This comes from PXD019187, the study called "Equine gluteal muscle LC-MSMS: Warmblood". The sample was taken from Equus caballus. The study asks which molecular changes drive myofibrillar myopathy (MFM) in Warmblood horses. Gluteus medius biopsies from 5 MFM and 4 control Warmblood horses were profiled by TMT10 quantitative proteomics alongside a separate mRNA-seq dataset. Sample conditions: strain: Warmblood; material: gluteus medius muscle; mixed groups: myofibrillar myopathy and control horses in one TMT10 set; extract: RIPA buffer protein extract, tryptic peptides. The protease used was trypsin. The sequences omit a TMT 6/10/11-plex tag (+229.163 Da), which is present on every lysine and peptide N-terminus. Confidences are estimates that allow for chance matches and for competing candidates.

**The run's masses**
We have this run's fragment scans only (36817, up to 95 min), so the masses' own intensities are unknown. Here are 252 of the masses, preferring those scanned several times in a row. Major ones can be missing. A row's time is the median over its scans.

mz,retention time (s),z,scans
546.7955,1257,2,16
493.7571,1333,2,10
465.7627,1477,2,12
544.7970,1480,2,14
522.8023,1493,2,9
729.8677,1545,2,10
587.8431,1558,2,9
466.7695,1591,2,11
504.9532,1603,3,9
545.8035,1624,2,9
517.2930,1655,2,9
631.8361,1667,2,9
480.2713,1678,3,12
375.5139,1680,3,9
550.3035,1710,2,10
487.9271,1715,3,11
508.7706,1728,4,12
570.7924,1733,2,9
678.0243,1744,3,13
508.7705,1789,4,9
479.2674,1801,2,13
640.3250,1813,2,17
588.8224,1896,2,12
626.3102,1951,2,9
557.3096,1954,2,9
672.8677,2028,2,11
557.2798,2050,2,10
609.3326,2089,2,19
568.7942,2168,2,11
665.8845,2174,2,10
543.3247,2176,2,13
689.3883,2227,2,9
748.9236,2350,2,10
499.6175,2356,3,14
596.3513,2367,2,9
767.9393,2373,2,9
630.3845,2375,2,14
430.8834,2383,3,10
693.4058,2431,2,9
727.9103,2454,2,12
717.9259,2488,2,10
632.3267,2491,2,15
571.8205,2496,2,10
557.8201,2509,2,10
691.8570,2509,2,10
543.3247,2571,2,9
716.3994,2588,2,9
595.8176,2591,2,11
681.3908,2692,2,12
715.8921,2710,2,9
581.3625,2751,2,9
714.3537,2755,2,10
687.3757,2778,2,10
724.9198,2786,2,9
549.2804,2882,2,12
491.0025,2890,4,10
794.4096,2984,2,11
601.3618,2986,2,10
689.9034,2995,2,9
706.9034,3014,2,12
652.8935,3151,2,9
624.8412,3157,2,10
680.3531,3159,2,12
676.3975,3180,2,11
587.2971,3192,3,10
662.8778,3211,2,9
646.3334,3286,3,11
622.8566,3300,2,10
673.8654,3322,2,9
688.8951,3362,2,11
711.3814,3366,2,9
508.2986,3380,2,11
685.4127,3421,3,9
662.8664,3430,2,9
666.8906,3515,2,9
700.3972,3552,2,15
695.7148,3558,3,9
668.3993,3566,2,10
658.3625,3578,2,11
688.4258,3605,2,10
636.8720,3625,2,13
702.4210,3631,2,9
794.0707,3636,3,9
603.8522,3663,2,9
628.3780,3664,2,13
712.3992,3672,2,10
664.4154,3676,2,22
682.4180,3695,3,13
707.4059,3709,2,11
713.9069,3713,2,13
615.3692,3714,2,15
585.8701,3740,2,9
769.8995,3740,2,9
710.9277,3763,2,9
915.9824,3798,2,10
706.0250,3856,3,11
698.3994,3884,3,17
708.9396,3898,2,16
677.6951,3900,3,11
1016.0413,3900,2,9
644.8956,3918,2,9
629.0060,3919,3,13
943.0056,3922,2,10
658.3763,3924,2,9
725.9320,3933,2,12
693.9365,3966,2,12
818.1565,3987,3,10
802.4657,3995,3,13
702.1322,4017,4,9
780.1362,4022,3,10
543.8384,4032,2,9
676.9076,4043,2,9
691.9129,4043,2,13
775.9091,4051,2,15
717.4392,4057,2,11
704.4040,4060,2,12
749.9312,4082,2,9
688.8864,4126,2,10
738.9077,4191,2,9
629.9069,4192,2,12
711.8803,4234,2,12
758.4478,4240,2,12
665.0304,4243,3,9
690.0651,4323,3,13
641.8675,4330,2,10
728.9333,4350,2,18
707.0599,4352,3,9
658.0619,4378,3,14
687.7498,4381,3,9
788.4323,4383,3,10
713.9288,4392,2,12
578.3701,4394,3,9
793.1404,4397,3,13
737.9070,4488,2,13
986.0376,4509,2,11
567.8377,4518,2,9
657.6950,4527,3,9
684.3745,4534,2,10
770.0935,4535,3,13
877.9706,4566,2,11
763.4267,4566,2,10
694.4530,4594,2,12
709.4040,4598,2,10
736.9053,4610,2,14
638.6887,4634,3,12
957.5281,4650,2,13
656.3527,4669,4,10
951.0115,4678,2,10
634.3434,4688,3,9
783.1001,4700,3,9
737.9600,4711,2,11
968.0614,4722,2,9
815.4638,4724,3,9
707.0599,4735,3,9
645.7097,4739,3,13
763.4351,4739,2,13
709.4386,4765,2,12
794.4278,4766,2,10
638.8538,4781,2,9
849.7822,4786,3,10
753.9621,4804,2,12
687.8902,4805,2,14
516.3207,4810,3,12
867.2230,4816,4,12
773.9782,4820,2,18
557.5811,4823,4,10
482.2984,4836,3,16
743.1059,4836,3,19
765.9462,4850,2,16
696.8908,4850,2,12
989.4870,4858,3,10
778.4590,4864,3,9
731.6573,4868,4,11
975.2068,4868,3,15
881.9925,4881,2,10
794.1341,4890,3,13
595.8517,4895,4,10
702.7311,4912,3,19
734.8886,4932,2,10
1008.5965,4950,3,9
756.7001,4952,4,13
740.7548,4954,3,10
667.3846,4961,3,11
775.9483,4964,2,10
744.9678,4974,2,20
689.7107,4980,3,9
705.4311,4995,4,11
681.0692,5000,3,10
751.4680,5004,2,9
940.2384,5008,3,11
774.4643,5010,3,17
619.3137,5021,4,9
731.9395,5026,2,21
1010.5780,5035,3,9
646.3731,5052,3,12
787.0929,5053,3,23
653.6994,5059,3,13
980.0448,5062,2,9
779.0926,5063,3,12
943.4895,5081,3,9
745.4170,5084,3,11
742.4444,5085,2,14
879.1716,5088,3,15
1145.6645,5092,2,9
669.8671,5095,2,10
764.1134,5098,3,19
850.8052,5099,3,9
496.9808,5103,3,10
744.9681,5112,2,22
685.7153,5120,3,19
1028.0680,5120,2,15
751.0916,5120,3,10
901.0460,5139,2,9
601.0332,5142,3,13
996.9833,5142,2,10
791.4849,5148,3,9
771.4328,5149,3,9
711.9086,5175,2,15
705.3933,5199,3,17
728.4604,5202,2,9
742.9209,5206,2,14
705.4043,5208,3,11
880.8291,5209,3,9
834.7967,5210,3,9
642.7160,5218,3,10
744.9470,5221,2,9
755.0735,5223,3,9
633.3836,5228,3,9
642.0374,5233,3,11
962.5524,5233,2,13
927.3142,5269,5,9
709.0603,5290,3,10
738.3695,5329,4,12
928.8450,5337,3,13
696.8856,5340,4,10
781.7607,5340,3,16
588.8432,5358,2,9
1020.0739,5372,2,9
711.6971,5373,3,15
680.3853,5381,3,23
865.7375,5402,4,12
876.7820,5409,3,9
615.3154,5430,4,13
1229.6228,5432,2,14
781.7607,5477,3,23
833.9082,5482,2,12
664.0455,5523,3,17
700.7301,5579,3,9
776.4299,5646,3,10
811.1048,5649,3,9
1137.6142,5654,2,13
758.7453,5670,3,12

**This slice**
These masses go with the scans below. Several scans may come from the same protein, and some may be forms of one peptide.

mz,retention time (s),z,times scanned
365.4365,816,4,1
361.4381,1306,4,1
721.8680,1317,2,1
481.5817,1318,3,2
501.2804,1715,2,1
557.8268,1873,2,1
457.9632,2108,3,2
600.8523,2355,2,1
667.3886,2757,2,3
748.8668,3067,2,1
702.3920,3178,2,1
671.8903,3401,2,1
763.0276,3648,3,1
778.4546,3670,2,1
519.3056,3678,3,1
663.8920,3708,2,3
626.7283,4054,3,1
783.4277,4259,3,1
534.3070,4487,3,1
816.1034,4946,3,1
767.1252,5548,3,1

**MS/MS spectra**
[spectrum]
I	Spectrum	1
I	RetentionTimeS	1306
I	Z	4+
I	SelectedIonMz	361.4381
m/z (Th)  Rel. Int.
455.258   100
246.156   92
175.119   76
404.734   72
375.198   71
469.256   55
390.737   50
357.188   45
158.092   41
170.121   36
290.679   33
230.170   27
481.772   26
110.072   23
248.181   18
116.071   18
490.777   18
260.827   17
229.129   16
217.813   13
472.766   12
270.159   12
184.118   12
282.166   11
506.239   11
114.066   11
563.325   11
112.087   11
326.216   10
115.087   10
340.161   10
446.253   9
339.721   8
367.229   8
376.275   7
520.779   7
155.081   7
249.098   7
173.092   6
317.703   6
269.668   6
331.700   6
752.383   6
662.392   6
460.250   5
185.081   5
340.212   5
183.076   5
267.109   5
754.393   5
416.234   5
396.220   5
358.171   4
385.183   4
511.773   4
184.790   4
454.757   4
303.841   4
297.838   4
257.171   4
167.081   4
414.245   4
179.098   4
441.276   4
Putative peptide: HGRVEEMEAR
Assignment confidence: confident
Source protein: 5'-AMP-activated protein kinase catalytic subunit alpha-2 (PRKAA2, A0A9L0RF40)
Labelled peaks:
175.119,y1
246.156,y2
375.198,y3
506.239,y4
367.229,b1
184.118,b1^2
290.679,b3^2
340.212,b4^2
404.734,b5^2
270.159,b5^3
469.256,b6^2
158.092,y1-NH3
229.129,y2-NH3
357.188,y3-H2O
358.171,y3-NH3
179.098,y3-H2O^2
563.325,b3-NH3
282.166,b3-NH3^2
662.392,b4-NH3
331.700,b4-NH3^2
396.220,b5-NH3^2
460.250,b6-H2O^2
110.072,H immonium
112.087,R-NH3 immonium
230.170,cleaved tag

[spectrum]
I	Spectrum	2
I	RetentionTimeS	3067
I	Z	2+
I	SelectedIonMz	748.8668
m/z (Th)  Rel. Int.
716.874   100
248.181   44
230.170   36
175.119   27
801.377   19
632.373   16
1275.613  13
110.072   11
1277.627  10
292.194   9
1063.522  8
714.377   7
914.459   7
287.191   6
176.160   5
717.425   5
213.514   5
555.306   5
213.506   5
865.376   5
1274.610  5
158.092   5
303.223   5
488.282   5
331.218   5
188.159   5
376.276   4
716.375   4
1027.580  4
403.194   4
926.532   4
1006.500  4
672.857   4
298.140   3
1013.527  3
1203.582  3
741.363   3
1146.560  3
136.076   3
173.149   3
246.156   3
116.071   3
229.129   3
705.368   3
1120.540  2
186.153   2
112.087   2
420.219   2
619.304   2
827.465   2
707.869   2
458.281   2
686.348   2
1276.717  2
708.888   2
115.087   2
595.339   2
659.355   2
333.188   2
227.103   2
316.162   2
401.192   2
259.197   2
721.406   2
Putative peptide: GM[+15.9949]GGAMDLVSSAR
Assignment confidence: confident
Source protein: 3-oxoacid CoA-transferase (OXCT1, A0A3Q2H1B7)
Labelled peaks:
175.119,y1
246.156,y2
333.188,y3
420.219,y4
632.373,y6
1006.500,y10
1063.522,y11
287.191,b1
619.304,b5
865.376,b7
158.092,y1-NH3
229.129,y2-NH3
316.162,y3-NH3
403.194,y4-NH3
555.306,b5-CH4SO
686.348,b6-CH4SO
801.377,b7-CH4SO
914.459,b8-CH4SO
1013.527,b9-CH4SO
1146.560,b10-H2O
259.197,a1
716.874,p-CH4SO^2
112.087,R-NH3 immonium
230.170,cleaved tag

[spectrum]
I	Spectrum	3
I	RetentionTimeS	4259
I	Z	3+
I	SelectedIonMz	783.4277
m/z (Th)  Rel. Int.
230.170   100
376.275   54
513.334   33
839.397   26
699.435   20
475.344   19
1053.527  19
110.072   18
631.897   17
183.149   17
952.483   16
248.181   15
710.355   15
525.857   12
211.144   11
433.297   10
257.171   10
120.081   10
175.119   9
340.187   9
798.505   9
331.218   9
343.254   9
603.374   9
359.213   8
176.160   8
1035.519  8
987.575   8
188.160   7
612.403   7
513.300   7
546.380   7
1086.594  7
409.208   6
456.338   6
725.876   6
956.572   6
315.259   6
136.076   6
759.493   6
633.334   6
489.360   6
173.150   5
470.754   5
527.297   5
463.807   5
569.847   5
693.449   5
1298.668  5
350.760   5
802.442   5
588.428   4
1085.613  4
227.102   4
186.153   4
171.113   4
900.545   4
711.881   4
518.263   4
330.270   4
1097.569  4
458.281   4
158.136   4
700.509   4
Putative peptide: TYTDELTPIESAVSVHK
Assignment confidence: confident
Source protein: NADH dehydrogenase [ubiquinone] iron-sulfur protein 3, mitochondrial (NDUFS3, A0A5F5PRK6)
Labelled peaks:
376.275,y1
513.334,y2
257.171,y2^2
612.403,y3
699.435,y4
798.505,y5
956.572,y7
1085.613,y8
331.218,b1
710.355,b4
839.397,b5
952.483,b6
1053.527,b7
1035.519,b7-H2O
340.187,internal-PIE
110.072,H immonium
136.076,Y immonium
230.170,cleaved tag

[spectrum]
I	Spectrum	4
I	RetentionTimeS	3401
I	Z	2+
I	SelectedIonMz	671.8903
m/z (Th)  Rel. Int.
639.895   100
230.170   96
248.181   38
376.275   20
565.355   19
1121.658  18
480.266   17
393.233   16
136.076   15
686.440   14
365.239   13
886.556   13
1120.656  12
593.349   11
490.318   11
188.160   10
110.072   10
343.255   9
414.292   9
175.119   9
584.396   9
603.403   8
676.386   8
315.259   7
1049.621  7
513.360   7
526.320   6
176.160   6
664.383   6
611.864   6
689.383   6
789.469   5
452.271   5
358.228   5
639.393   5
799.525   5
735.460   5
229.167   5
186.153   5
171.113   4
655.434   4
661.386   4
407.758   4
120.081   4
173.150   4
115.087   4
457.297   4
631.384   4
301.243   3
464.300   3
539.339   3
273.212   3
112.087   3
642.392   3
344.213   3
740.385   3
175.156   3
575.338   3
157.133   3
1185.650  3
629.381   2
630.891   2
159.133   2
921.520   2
Putative peptide: YSIM[+15.9949]INK
Assignment confidence: fairly confident
Source protein: NADH dehydrogenase [ubiquinone] 1 alpha subcomplex subunit 3 (NDUFA3, A0A9L0T7H8)
Labelled peaks:
376.275,y1
490.318,y2
603.403,y3
393.233,b1
480.266,b2
593.349,b3
740.385,b4
686.440,y4-CH4SO
799.525,y5-CH4SO
886.556,y6-CH4SO
575.338,b3-H2O
676.386,b4-CH4SO
789.469,b5-CH4SO
365.239,a1
452.271,a2
565.355,a3
639.895,p-CH4SO^2
136.076,Y immonium
230.170,cleaved tag

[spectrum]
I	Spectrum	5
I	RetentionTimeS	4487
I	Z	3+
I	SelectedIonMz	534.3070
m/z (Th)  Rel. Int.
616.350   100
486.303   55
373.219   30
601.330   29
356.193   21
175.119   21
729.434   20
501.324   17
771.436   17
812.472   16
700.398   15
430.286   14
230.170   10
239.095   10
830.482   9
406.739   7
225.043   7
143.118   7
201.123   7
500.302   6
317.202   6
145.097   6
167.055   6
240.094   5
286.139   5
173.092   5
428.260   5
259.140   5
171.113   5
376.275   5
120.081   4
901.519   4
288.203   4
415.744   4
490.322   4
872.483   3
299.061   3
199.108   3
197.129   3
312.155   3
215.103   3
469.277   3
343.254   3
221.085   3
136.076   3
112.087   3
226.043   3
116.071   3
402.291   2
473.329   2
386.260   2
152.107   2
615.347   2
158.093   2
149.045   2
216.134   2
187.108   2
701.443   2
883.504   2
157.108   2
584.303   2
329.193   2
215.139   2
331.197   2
Putative peptide: SLADLTAVDIPTR
Assignment confidence: confident
Source protein: NADH dehydrogenase [ubiquinone] iron-sulfur protein 3, mitochondrial (NDUFS3, A0A5F5PRK6)
Labelled peaks:
175.119,y1
373.219,y3
486.303,y4
601.330,y5
700.398,y6
771.436,y7
872.483,y8
317.202,b1
430.286,b2
501.324,b3
616.350,b4
729.434,b5
830.482,b6
901.519,b7
157.108,y1-H2O
158.093,y1-NH3
259.140,y2-NH3
356.193,y3-NH3
469.277,y4-NH3
584.303,y5-NH3
812.472,b6-H2O
883.504,b7-H2O
402.291,a2
473.329,a3
701.443,a5
143.118,internal-AV-CO
145.097,internal-TA-CO
171.113,internal-AV
173.092,internal-TA
187.108,internal-VD-CO
197.129,internal-LT-H2O
199.108,internal-PT
215.103,internal-VD
215.139,internal-LT
286.139,internal-AVD
112.087,R-NH3 immonium
230.170,cleaved tag

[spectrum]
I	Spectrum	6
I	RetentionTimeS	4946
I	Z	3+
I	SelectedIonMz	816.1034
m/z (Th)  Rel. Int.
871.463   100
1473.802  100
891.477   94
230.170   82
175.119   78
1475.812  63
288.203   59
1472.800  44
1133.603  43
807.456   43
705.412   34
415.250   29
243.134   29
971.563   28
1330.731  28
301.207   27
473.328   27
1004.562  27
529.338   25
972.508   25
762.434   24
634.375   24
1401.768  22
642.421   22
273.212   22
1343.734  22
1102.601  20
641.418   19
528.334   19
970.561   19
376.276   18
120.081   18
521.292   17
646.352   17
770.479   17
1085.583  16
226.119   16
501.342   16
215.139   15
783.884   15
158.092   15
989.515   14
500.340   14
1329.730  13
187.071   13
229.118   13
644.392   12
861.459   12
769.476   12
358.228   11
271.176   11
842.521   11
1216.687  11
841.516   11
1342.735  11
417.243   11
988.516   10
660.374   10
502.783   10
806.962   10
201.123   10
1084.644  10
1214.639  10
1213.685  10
Putative peptide: QYLAGELEVELTPQGTLAER
Assignment confidence: confident
Source protein: 3-oxoacid CoA-transferase (OXCT1, A0A3Q2H1B7)
Labelled peaks:
175.119,y1
646.352,y6
871.463,y8
972.508,y9
1214.639,y11
358.228,b1
521.292,b2
634.375,b3
705.412,b4
762.434,b5
891.477,b6
1004.562,b7
1133.603,b8
158.092,y1-NH3
230.170,cleaved tag

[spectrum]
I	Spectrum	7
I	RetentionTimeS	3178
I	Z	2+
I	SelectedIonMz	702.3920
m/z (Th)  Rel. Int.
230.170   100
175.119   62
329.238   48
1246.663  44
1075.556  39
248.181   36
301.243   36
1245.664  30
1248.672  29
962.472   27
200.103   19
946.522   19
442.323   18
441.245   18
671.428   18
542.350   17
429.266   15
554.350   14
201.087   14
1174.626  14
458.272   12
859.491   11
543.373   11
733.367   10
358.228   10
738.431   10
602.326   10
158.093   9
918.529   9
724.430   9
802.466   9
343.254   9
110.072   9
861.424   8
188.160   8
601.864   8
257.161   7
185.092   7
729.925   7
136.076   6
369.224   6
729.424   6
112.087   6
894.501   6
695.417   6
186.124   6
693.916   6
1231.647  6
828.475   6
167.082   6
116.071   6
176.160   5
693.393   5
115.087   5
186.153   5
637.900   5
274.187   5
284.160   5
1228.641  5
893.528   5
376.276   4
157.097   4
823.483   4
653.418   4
Putative peptide: VLTQMGSPSVR
Assignment confidence: confident
Source protein: Mothers against decapentaplegic homolog (SMAD2, A0A9L0RBE1)
Labelled peaks:
175.119,y1
274.187,y2
458.272,y4
602.326,y6
733.367,y7
861.424,y8
962.472,y9
1075.556,y10
329.238,b1
442.323,b2
543.373,b3
671.428,b4
802.466,b5
859.491,b6
946.522,b7
158.093,y1-NH3
257.161,y2-NH3
441.245,y4-NH3
653.418,b4-H2O
301.243,a1
918.529,a7
693.393,p-H2O^2
157.097,internal-SP-CO
167.082,internal-SP-H2O
185.092,internal-SP
284.160,internal-PSV
112.087,R-NH3 immonium
230.170,cleaved tag

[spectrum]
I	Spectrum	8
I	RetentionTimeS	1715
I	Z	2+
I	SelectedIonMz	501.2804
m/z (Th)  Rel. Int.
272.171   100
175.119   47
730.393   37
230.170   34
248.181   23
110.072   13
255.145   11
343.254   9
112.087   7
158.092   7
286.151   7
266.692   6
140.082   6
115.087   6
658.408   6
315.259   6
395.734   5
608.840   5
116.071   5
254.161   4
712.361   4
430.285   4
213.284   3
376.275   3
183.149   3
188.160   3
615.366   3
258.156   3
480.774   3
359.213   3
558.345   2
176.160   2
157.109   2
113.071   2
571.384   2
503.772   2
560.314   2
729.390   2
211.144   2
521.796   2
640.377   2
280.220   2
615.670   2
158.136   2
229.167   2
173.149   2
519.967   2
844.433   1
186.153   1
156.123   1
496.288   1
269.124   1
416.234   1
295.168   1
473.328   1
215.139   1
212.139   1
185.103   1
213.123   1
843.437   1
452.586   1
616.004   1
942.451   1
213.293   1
Putative peptide: LSQGDPR
Assignment confidence: confident
Source protein: Hypoxia inducible factor 1 subunit alpha inhibitor (HIF1AN, F6WTY0)
Labelled peaks:
175.119,y1
272.171,y2
343.254,b1
430.285,b2
558.345,b3
615.366,b4
730.393,b5
157.109,y1-H2O
158.092,y1-NH3
254.161,y2-H2O
255.145,y2-NH3
315.259,a1
112.087,R-NH3 immonium
230.170,cleaved tag

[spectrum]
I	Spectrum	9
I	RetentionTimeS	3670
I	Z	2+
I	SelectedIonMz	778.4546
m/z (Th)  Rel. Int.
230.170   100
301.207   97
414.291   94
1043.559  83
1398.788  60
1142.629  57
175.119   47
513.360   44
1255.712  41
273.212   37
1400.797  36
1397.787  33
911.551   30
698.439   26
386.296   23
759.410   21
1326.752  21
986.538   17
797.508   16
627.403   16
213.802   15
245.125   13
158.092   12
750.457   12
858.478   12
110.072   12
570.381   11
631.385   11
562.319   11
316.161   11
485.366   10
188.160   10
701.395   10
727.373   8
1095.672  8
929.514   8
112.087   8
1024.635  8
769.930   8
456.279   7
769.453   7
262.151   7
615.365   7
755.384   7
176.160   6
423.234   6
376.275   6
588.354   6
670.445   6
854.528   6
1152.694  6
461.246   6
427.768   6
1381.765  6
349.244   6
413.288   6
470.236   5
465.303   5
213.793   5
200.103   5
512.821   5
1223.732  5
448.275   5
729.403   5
Putative peptide: ALVGGAVGGLAGAASR
Assignment confidence: confident
Source protein: Vacuolar protein sorting 13 homolog A (VPS13A, A0A5F5PGZ6)
Labelled peaks:
175.119,y1
262.151,y2
461.246,y5
759.410,y9
858.478,y10
929.514,y11
986.538,y12
1043.559,y13
1142.629,y14
1255.712,y15
301.207,b1
414.291,b2
513.360,b3
570.381,b4
627.403,b5
698.439,b6
797.508,b7
854.528,b8
911.551,b9
1024.635,b10
1095.672,b11
1152.694,b12
1223.732,b13
158.092,y1-NH3
245.125,y2-NH3
316.161,y3-NH3
273.212,a1
386.296,a2
485.366,a3
670.445,a6
769.453,p-H2O^2
200.103,internal-AGA
112.087,R-NH3 immonium
230.170,cleaved tag

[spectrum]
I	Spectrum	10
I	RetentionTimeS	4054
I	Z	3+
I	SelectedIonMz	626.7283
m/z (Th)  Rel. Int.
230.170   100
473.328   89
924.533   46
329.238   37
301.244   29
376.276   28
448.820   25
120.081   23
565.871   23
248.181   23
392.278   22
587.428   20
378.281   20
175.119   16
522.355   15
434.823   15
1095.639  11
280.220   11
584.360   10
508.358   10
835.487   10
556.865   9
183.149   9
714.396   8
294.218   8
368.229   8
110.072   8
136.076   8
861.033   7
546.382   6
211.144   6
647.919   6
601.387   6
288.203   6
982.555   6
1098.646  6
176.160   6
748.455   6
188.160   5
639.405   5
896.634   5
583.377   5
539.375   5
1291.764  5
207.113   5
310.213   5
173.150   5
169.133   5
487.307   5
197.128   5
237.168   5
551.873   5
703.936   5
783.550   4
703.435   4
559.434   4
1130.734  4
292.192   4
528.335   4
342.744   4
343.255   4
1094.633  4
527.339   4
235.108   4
Putative peptide: KPVLFSFQPK
Assignment confidence: confident
Source protein: Vacuolar protein sorting 13 homolog A (VPS13A, A0A5F5PGZ6)
Labelled peaks:
376.276,y1
473.328,y2
237.168,y2^2
601.387,y3
748.455,y4
835.487,y5
982.555,y6
1095.639,y7
1291.764,y9
587.428,b1
294.218,b1^2
342.744,b2^2
783.550,b3
392.278,b3^2
896.634,b4
448.820,b4^2
522.355,b5^2
1130.734,b6
565.871,b6^2
639.405,b7^2
703.435,b8^2
583.377,y3-H2O
584.360,y3-NH3
556.865,b6-H2O^2
559.434,a1
169.133,internal-PV-CO
197.128,internal-PV
207.113,internal-FS-CO
235.108,internal-FS
310.213,internal-PVL
120.081,F immonium
230.170,cleaved tag
703.936,b8^2 iso1

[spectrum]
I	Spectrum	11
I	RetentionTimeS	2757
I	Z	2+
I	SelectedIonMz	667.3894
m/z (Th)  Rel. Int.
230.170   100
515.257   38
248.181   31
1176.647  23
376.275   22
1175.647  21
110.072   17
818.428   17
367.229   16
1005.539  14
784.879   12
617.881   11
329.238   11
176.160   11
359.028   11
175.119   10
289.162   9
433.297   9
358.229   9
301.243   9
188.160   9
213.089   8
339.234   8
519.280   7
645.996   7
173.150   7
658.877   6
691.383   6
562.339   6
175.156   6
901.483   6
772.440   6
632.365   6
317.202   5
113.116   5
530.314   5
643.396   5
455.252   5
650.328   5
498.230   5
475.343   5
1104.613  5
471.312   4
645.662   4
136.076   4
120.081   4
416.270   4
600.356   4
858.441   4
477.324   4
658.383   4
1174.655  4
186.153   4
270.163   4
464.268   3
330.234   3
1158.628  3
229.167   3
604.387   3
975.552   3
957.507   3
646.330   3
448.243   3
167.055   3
Putative peptide: VSNLEEGK
Assignment confidence: fairly confident
Source protein: Titin (TTN, A0A5F5PKC5)
Labelled peaks:
376.275,y1
433.297,y2
562.339,y3
691.383,y4
1005.539,y7
329.238,b1
416.270,b2
530.314,b3
643.396,b4
772.440,b5
901.483,b6
301.243,a1
658.383,p-H2O^2
658.877,p-NH3^2
230.170,cleaved tag
Probable co-eluting peptide: QLEEEVK (2+, m/z 666.89): b2 471.312, y2 475.343, b3 600.356, y3 604.387, b5 858.441, b6 957.507, y6 975.552

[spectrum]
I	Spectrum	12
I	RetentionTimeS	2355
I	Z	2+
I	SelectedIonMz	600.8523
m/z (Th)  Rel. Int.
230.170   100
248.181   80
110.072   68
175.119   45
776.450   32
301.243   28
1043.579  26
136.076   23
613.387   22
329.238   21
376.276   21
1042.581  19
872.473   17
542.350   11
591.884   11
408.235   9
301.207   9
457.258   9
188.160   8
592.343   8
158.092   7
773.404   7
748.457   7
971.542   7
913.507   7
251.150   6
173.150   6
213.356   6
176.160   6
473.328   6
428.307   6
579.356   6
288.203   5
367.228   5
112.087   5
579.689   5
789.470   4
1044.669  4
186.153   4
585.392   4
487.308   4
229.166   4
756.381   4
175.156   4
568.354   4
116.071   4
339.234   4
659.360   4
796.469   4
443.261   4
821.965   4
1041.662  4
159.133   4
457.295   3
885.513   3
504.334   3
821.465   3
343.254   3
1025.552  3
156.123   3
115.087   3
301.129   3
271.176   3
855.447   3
Putative peptide: VVNAYHLR
Assignment confidence: confident
Source protein: 5'-AMP-activated protein kinase catalytic subunit alpha-2 (PRKAA2, A0A9L0RF40)
Labelled peaks:
175.119,y1
288.203,y2
659.360,y5
773.404,y6
872.473,y7
329.238,b1
428.307,b2
542.350,b3
613.387,b4
776.450,b5
913.507,b6
457.258,b6^2
158.092,y1-NH3
271.176,y2-NH3
408.235,y3-NH3
756.381,y6-NH3
855.447,y7-NH3
301.243,a1
585.392,a4
748.457,a5
885.513,a6
592.343,p-NH3^2
251.150,internal-HL
301.129,internal-YH
110.072,H immonium
112.087,R-NH3 immonium
136.076,Y immonium
230.170,cleaved tag

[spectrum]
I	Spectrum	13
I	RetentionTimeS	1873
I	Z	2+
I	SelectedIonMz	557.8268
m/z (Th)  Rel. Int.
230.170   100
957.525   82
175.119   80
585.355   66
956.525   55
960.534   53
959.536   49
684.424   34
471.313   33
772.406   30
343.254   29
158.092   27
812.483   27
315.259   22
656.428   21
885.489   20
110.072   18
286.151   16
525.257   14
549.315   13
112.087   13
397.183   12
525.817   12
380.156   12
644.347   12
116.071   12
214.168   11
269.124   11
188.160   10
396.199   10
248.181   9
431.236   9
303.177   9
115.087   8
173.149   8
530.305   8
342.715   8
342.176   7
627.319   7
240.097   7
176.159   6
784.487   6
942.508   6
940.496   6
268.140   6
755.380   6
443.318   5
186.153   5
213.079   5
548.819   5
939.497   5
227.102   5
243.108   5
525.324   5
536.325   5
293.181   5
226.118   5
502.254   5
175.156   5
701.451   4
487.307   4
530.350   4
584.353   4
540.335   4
Putative peptide: LQNVQQR
Assignment confidence: confident
Source protein: Hypoxia inducible factor 1 subunit alpha inhibitor (HIF1AN, F6WTY0)
Labelled peaks:
175.119,y1
303.177,y2
431.236,y3
530.305,y4
644.347,y5
772.406,y6
343.254,b1
471.313,b2
585.355,b3
684.424,b4
812.483,b5
158.092,y1-NH3
286.151,y2-NH3
627.319,y5-NH3
755.380,y6-NH3
315.259,a1
443.318,a2
656.428,a4
784.487,a5
548.819,p-H2O^2
549.315,p-NH3^2
342.176,internal-QNV
112.087,R-NH3 immonium
230.170,cleaved tag

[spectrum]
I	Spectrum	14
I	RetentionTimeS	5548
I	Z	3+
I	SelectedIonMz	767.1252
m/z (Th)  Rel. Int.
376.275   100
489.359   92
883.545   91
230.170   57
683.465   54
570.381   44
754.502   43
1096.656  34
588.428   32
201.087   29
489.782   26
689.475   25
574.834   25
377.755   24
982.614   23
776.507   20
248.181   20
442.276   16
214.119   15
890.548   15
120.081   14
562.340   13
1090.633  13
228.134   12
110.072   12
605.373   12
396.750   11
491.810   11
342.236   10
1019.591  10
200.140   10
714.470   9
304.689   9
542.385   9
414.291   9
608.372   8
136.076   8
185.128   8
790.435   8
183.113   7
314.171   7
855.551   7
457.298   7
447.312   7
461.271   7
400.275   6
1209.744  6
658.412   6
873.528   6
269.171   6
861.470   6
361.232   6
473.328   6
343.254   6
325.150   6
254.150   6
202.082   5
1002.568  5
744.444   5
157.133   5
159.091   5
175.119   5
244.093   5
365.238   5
Putative peptide: LGGIIAEVNLAENSTVIK
Assignment confidence: confident
Source protein: Vacuolar protein sorting 13 homolog A (VPS13A, A0A5F5PGZ6)
Labelled peaks:
376.275,y1
489.359,y2
588.428,y3
689.475,y4
776.507,y5
890.548,y6
1019.591,y7
1090.633,y8
343.254,b1
400.275,b2
457.298,b3
570.381,b4
683.465,b5
754.502,b6
883.545,b7
982.614,b8
1096.656,b9
1209.744,b10
873.528,y6-NH3
1002.568,y7-NH3
542.385,a4
855.551,a7
157.133,internal-IA-CO
185.128,internal-IA
200.140,internal-NL-CO
201.087,internal-AE
202.082,internal-NS
214.119,internal-VN
228.134,internal-NL
244.093,internal-EN
314.171,internal-IAE
230.170,cleaved tag

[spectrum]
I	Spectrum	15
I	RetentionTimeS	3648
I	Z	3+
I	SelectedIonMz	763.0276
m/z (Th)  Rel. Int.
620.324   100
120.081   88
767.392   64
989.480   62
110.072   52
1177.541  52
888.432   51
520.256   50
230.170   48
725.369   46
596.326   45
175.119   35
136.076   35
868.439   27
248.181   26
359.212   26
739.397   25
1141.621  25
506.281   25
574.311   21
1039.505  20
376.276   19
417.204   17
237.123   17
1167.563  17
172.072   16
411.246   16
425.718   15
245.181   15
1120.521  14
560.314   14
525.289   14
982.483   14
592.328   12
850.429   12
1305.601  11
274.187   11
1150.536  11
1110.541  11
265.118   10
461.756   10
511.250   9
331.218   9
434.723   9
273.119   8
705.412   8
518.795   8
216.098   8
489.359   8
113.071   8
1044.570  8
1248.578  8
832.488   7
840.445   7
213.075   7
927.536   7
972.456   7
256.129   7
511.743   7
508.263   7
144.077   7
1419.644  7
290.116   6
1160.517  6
Putative peptide: EFNFTNGAGMTYEANHVR
Assignment confidence: confident
Source protein: Dihydrodiol dehydrogenase (DHDH, F7C081)
Labelled peaks:
175.119,y1
274.187,y2
411.246,y3
525.289,y4
596.326,y5
725.369,y6
888.432,y7
989.480,y8
1120.521,y9
1177.541,y10
1248.578,y11
1305.601,y12
1419.644,y13
359.212,b1
506.281,b2
620.324,b3
767.392,b4
868.439,b5
982.483,b6
1039.505,b7
1110.541,b8
1167.563,b9
508.263,y4-NH3
972.456,y8-NH3
1160.517,y10-NH3
850.429,b5-H2O
1150.536,b9-NH3
331.218,a1
592.328,a3
739.397,a4
840.445,a5
144.077,internal-NG-CO
172.072,internal-NG
216.098,internal-TN
237.123,internal-TY-CO
265.118,internal-TY
273.119,internal-TNG
290.116,internal-GMT
110.072,H immonium
120.081,F immonium
136.076,Y immonium
230.170,cleaved tag

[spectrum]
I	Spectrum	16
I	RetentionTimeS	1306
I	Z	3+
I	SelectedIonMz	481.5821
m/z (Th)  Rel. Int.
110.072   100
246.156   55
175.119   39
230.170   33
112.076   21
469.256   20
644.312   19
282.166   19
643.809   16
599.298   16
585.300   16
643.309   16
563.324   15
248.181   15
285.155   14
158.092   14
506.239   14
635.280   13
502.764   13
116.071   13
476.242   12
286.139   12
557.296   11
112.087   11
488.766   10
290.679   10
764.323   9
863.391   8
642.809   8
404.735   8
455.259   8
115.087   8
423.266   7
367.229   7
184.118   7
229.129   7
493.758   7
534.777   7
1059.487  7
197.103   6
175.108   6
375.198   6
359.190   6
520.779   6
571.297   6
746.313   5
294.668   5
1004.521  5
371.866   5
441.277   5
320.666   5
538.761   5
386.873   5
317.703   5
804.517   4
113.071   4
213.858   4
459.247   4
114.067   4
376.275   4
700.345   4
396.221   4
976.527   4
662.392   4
The same neutral mass as scan 1, at another charge and at about the same time. Shared peaks include scan 1's b1^2, b3^2, b5^2, b6^2, y1, y2, y3 and y4.
Putative peptide: HGRVEEMEAR
Assignment confidence: confident
Source protein: 5'-AMP-activated protein kinase catalytic subunit alpha-2 (PRKAA2, A0A9L0RF40)
Labelled peaks:
175.119,y1
246.156,y2
375.198,y3
506.239,y4
635.280,y5
764.323,y6
863.391,y7
538.761,y9^2
367.229,b1
184.118,b1^2
290.679,b3^2
404.735,b5^2
469.256,b6^2
534.777,b7^2
599.298,b8^2
158.092,y1-NH3
229.129,y2-NH3
746.313,y6-H2O
1059.487,y9-NH3
563.324,b3-NH3
282.166,b3-NH3^2
662.392,b4-NH3
396.221,b5-NH3^2
110.072,H immonium
112.087,R-NH3 immonium
230.170,cleaved tag

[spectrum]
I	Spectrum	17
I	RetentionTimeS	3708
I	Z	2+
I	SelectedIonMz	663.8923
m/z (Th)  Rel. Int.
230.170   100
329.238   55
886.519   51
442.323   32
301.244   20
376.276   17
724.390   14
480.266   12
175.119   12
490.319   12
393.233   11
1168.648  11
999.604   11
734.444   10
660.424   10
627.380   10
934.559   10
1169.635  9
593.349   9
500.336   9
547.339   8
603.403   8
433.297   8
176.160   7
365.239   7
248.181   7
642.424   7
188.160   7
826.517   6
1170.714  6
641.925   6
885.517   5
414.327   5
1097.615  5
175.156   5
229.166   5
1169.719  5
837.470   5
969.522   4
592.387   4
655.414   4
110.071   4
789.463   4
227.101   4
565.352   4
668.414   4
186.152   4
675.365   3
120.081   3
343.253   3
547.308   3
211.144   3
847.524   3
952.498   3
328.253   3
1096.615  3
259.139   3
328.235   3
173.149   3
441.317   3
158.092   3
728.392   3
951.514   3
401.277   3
Against scan 4, this peptide measures about 16.00 Da lighter. Recurring here: scan 4's b1, b2, b3, y1, y2 and y3. Shifted by that mass: that scan's b4 to 724.390.
Putative peptide: YSIMINK
Assignment confidence: fairly confident
Source protein: NADH dehydrogenase [ubiquinone] 1 alpha subcomplex subunit 3 (NDUFA3, A0A9L0T7H8)
Labelled peaks:
376.276,y1
490.319,y2
603.403,y3
734.444,y4
847.524,y5
934.559,y6
393.233,b1
480.266,b2
593.349,b3
724.390,b4
837.470,b5
951.514,b6
365.239,a1
565.352,a3
230.170,cleaved tag
Probable co-eluting peptide: VIPELNGK (2+, m/z 664.41): y2 433.297, b2 442.323, y3 547.339, y4 660.424, b4 668.414, y5 789.463, y6 886.519, y7 999.604

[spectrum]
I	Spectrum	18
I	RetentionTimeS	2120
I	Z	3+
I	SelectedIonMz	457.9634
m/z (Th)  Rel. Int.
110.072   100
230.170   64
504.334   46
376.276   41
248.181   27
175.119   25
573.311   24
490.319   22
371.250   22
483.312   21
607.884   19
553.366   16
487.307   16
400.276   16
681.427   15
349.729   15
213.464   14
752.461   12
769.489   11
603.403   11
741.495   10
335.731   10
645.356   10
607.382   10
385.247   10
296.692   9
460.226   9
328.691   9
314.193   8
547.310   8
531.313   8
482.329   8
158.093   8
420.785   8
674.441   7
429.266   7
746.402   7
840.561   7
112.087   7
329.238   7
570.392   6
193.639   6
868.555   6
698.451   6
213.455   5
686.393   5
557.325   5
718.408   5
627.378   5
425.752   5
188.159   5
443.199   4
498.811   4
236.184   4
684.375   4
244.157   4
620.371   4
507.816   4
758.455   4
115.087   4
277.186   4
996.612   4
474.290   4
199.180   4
Putative peptide: RIAQAVQK
Assignment confidence: fairly confident
Alternatives: GLRAAAARK [doubtful]
More than one sequence is compatible with the scan.
Source protein: Beta-enolase (ENO3, F7C959)
Labelled peaks, taking the likeliest candidate:
376.276,y1
504.334,y2
603.403,y3
674.441,y4
193.639,b1^2
570.392,b3
698.451,b4
349.729,b4^2
769.489,b5
385.247,b5^2
868.555,b6
996.612,b7
498.811,b7^2
487.307,y2-NH3
244.157,y2-NH3^2
482.329,b2-NH3
553.366,b3-NH3
277.186,b3-NH3^2
681.427,b4-NH3
752.461,b5-NH3
741.495,a5
840.561,a6
112.087,R-NH3 immonium
230.170,cleaved tag

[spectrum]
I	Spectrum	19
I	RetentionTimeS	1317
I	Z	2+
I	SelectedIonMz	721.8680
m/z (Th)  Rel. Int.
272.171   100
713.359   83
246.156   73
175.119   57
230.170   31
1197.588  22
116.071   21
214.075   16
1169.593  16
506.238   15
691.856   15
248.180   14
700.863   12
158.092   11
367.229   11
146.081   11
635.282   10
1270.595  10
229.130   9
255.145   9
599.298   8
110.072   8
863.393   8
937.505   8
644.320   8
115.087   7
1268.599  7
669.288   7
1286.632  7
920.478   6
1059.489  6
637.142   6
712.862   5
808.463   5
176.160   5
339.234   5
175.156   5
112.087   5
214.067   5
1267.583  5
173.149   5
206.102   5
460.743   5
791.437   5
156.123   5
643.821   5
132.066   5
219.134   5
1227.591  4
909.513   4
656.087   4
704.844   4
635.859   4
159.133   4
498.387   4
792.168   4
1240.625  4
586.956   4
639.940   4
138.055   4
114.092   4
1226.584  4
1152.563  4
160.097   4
Same neutral mass as scan 1, at another charge and at about the same time. The peaks in common include scan 1's b1, y1, y2 and y4.
Putative peptide: HGRVEEMEAR
Assignment confidence: confident
Source protein: 5'-AMP-activated protein kinase catalytic subunit alpha-2 (PRKAA2, A0A9L0RF40)
Labelled peaks:
175.119,y1
246.156,y2
506.238,y4
635.282,y5
863.393,y7
367.229,b1
808.463,b5
937.505,b6
1197.588,b8
599.298,b8^2
158.092,y1-NH3
229.130,y2-NH3
1059.489,y9-NH3
791.437,b5-NH3
920.478,b6-NH3
460.743,b6-NH3^2
339.234,a1
909.513,a6
1169.593,a8
712.862,p-H2O^2
713.359,p-NH3^2
110.072,H immonium
112.087,R-NH3 immonium
230.170,cleaved tag

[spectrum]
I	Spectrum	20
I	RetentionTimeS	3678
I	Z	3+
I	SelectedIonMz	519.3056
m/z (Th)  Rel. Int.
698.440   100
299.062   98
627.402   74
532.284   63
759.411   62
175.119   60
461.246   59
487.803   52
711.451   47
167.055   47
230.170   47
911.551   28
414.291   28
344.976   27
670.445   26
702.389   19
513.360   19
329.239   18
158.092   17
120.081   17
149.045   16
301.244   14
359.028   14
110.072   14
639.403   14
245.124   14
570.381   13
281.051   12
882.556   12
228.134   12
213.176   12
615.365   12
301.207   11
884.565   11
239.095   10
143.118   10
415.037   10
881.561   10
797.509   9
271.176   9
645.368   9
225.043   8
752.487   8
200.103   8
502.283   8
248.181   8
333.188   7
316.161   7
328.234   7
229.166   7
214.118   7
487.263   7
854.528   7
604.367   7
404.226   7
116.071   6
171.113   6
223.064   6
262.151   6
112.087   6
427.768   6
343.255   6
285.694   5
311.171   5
Same neutral mass as scan 9, at another charge and at about the same time. The peaks in common include that scan's b6, b7, b8, b9, y1, y2, y5 and y9.
Putative peptide: ALVGGAVGGLAGAASR
Assignment confidence: confident
Source protein: Vacuolar protein sorting 13 homolog A (VPS13A, A0A5F5PGZ6)
Labelled peaks:
175.119,y1
262.151,y2
333.188,y3
404.226,y4
461.246,y5
532.284,y6
645.368,y7
702.389,y8
759.411,y9
301.207,b1
414.291,b2
513.360,b3
570.381,b4
627.402,b5
698.440,b6
797.509,b7
854.528,b8
911.551,b9
158.092,y1-NH3
245.124,y2-NH3
316.161,y3-NH3
670.445,a6
143.118,internal-AV-CO
171.113,internal-AV
200.103,internal-AGA
214.118,internal-VGG
228.134,internal-GAV
112.087,R-NH3 immonium
230.170,cleaved tag

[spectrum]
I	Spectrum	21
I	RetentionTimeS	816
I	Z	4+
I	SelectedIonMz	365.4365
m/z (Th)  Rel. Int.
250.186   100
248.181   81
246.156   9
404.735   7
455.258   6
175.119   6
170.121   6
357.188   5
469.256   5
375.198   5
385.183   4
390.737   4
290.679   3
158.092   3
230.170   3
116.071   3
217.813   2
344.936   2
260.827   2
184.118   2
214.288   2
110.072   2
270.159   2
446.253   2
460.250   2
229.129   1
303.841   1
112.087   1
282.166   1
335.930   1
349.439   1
Compared with scan 16, the neutral mass is about 15.99 Da heavier. Recurring here: that scan's b1^2, b3^2, b5^2, b6^2, y1, y2 and y3.
Putative peptide: HGRVEEM[+15.9949]EAR
Assignment confidence: confident
Source protein: 5'-AMP-activated protein kinase catalytic subunit alpha-2 (PRKAA2, A0A9L0RF40)
Labelled peaks:
175.119,y1
246.156,y2
375.198,y3
184.118,b1^2
290.679,b3^2
404.735,b5^2
270.159,b5^3
469.256,b6^2
158.092,y1-NH3
229.129,y2-NH3
357.188,y3-H2O
282.166,b3-NH3^2
460.250,b6-H2O^2
349.439,p-CH4SO^4
110.072,H immonium
112.087,R-NH3 immonium
230.170,cleaved tag

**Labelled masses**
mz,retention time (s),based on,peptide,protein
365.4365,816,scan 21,HGRVEEM[+15.9949]EAR,PRKAA2
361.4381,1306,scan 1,HGRVEEMEAR,PRKAA2
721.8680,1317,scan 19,HGRVEEMEAR,PRKAA2
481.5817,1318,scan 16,HGRVEEMEAR,PRKAA2
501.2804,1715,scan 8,LSQGDPR,HIF1AN
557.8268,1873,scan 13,LQNVQQR,HIF1AN
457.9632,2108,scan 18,RIAQAVQK,ENO3
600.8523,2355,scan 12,VVNAYHLR,PRKAA2
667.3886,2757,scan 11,VSNLEEGK,TTN
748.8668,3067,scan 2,GM[+15.9949]GGAMDLVSSAR,OXCT1
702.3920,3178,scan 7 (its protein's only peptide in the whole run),VLTQMGSPSVR,SMAD2 (rests on one peptide)
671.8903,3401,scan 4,YSIM[+15.9949]INK,NDUFA3
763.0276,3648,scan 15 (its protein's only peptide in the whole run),EFNFTNGAGMTYEANHVR,DHDH (rests on one peptide)
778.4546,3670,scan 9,ALVGGAVGGLAGAASR,VPS13A
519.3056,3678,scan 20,ALVGGAVGGLAGAASR,VPS13A
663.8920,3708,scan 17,YSIMINK,NDUFA3
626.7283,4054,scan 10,KPVLFSFQPK,VPS13A
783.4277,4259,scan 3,TYTDELTPIESAVSVHK,NDUFS3
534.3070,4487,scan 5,SLADLTAVDIPTR,NDUFS3
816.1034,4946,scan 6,QYLAGELEVELTPQGTLAER,OXCT1
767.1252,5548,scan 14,LGGIIAEVNLAENSTVIK,VPS13A

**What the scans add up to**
- Scans 1, 12, 16, 19 and 21: 2 peptides of 5'-AMP-activated protein kinase catalytic subunit alpha-2 (PRKAA2, A0A9L0RF40). These scans cover residues 137-146 and 461-468 of its 581 residues.
- Scans 2 and 6: 2 peptides of 3-oxoacid CoA-transferase (OXCT1, A0A3Q2H1B7). These scans cover residues 244-263 and 541-553 of its 639 residues.
- Scans 3 and 5: 2 peptides of NADH dehydrogenase [ubiquinone] iron-sulfur protein 3, mitochondrial (NDUFS3, A0A5F5PRK6). These scans cover residues 210-222 and 245-261 of its 364 residues.
- Scans 8 and 13: 2 peptides of Hypoxia inducible factor 1 subunit alpha inhibitor (HIF1AN, F6WTY0). These scans cover residues 45-51 and 132-138 of its 466 residues.
- Scans 9, 10, 14 and 20: 3 peptides of Vacuolar protein sorting 13 homolog A (VPS13A, A0A5F5PGZ6). These scans cover residues 2216-2225, 2360-2377 and 2881-2896 of its 3148 residues.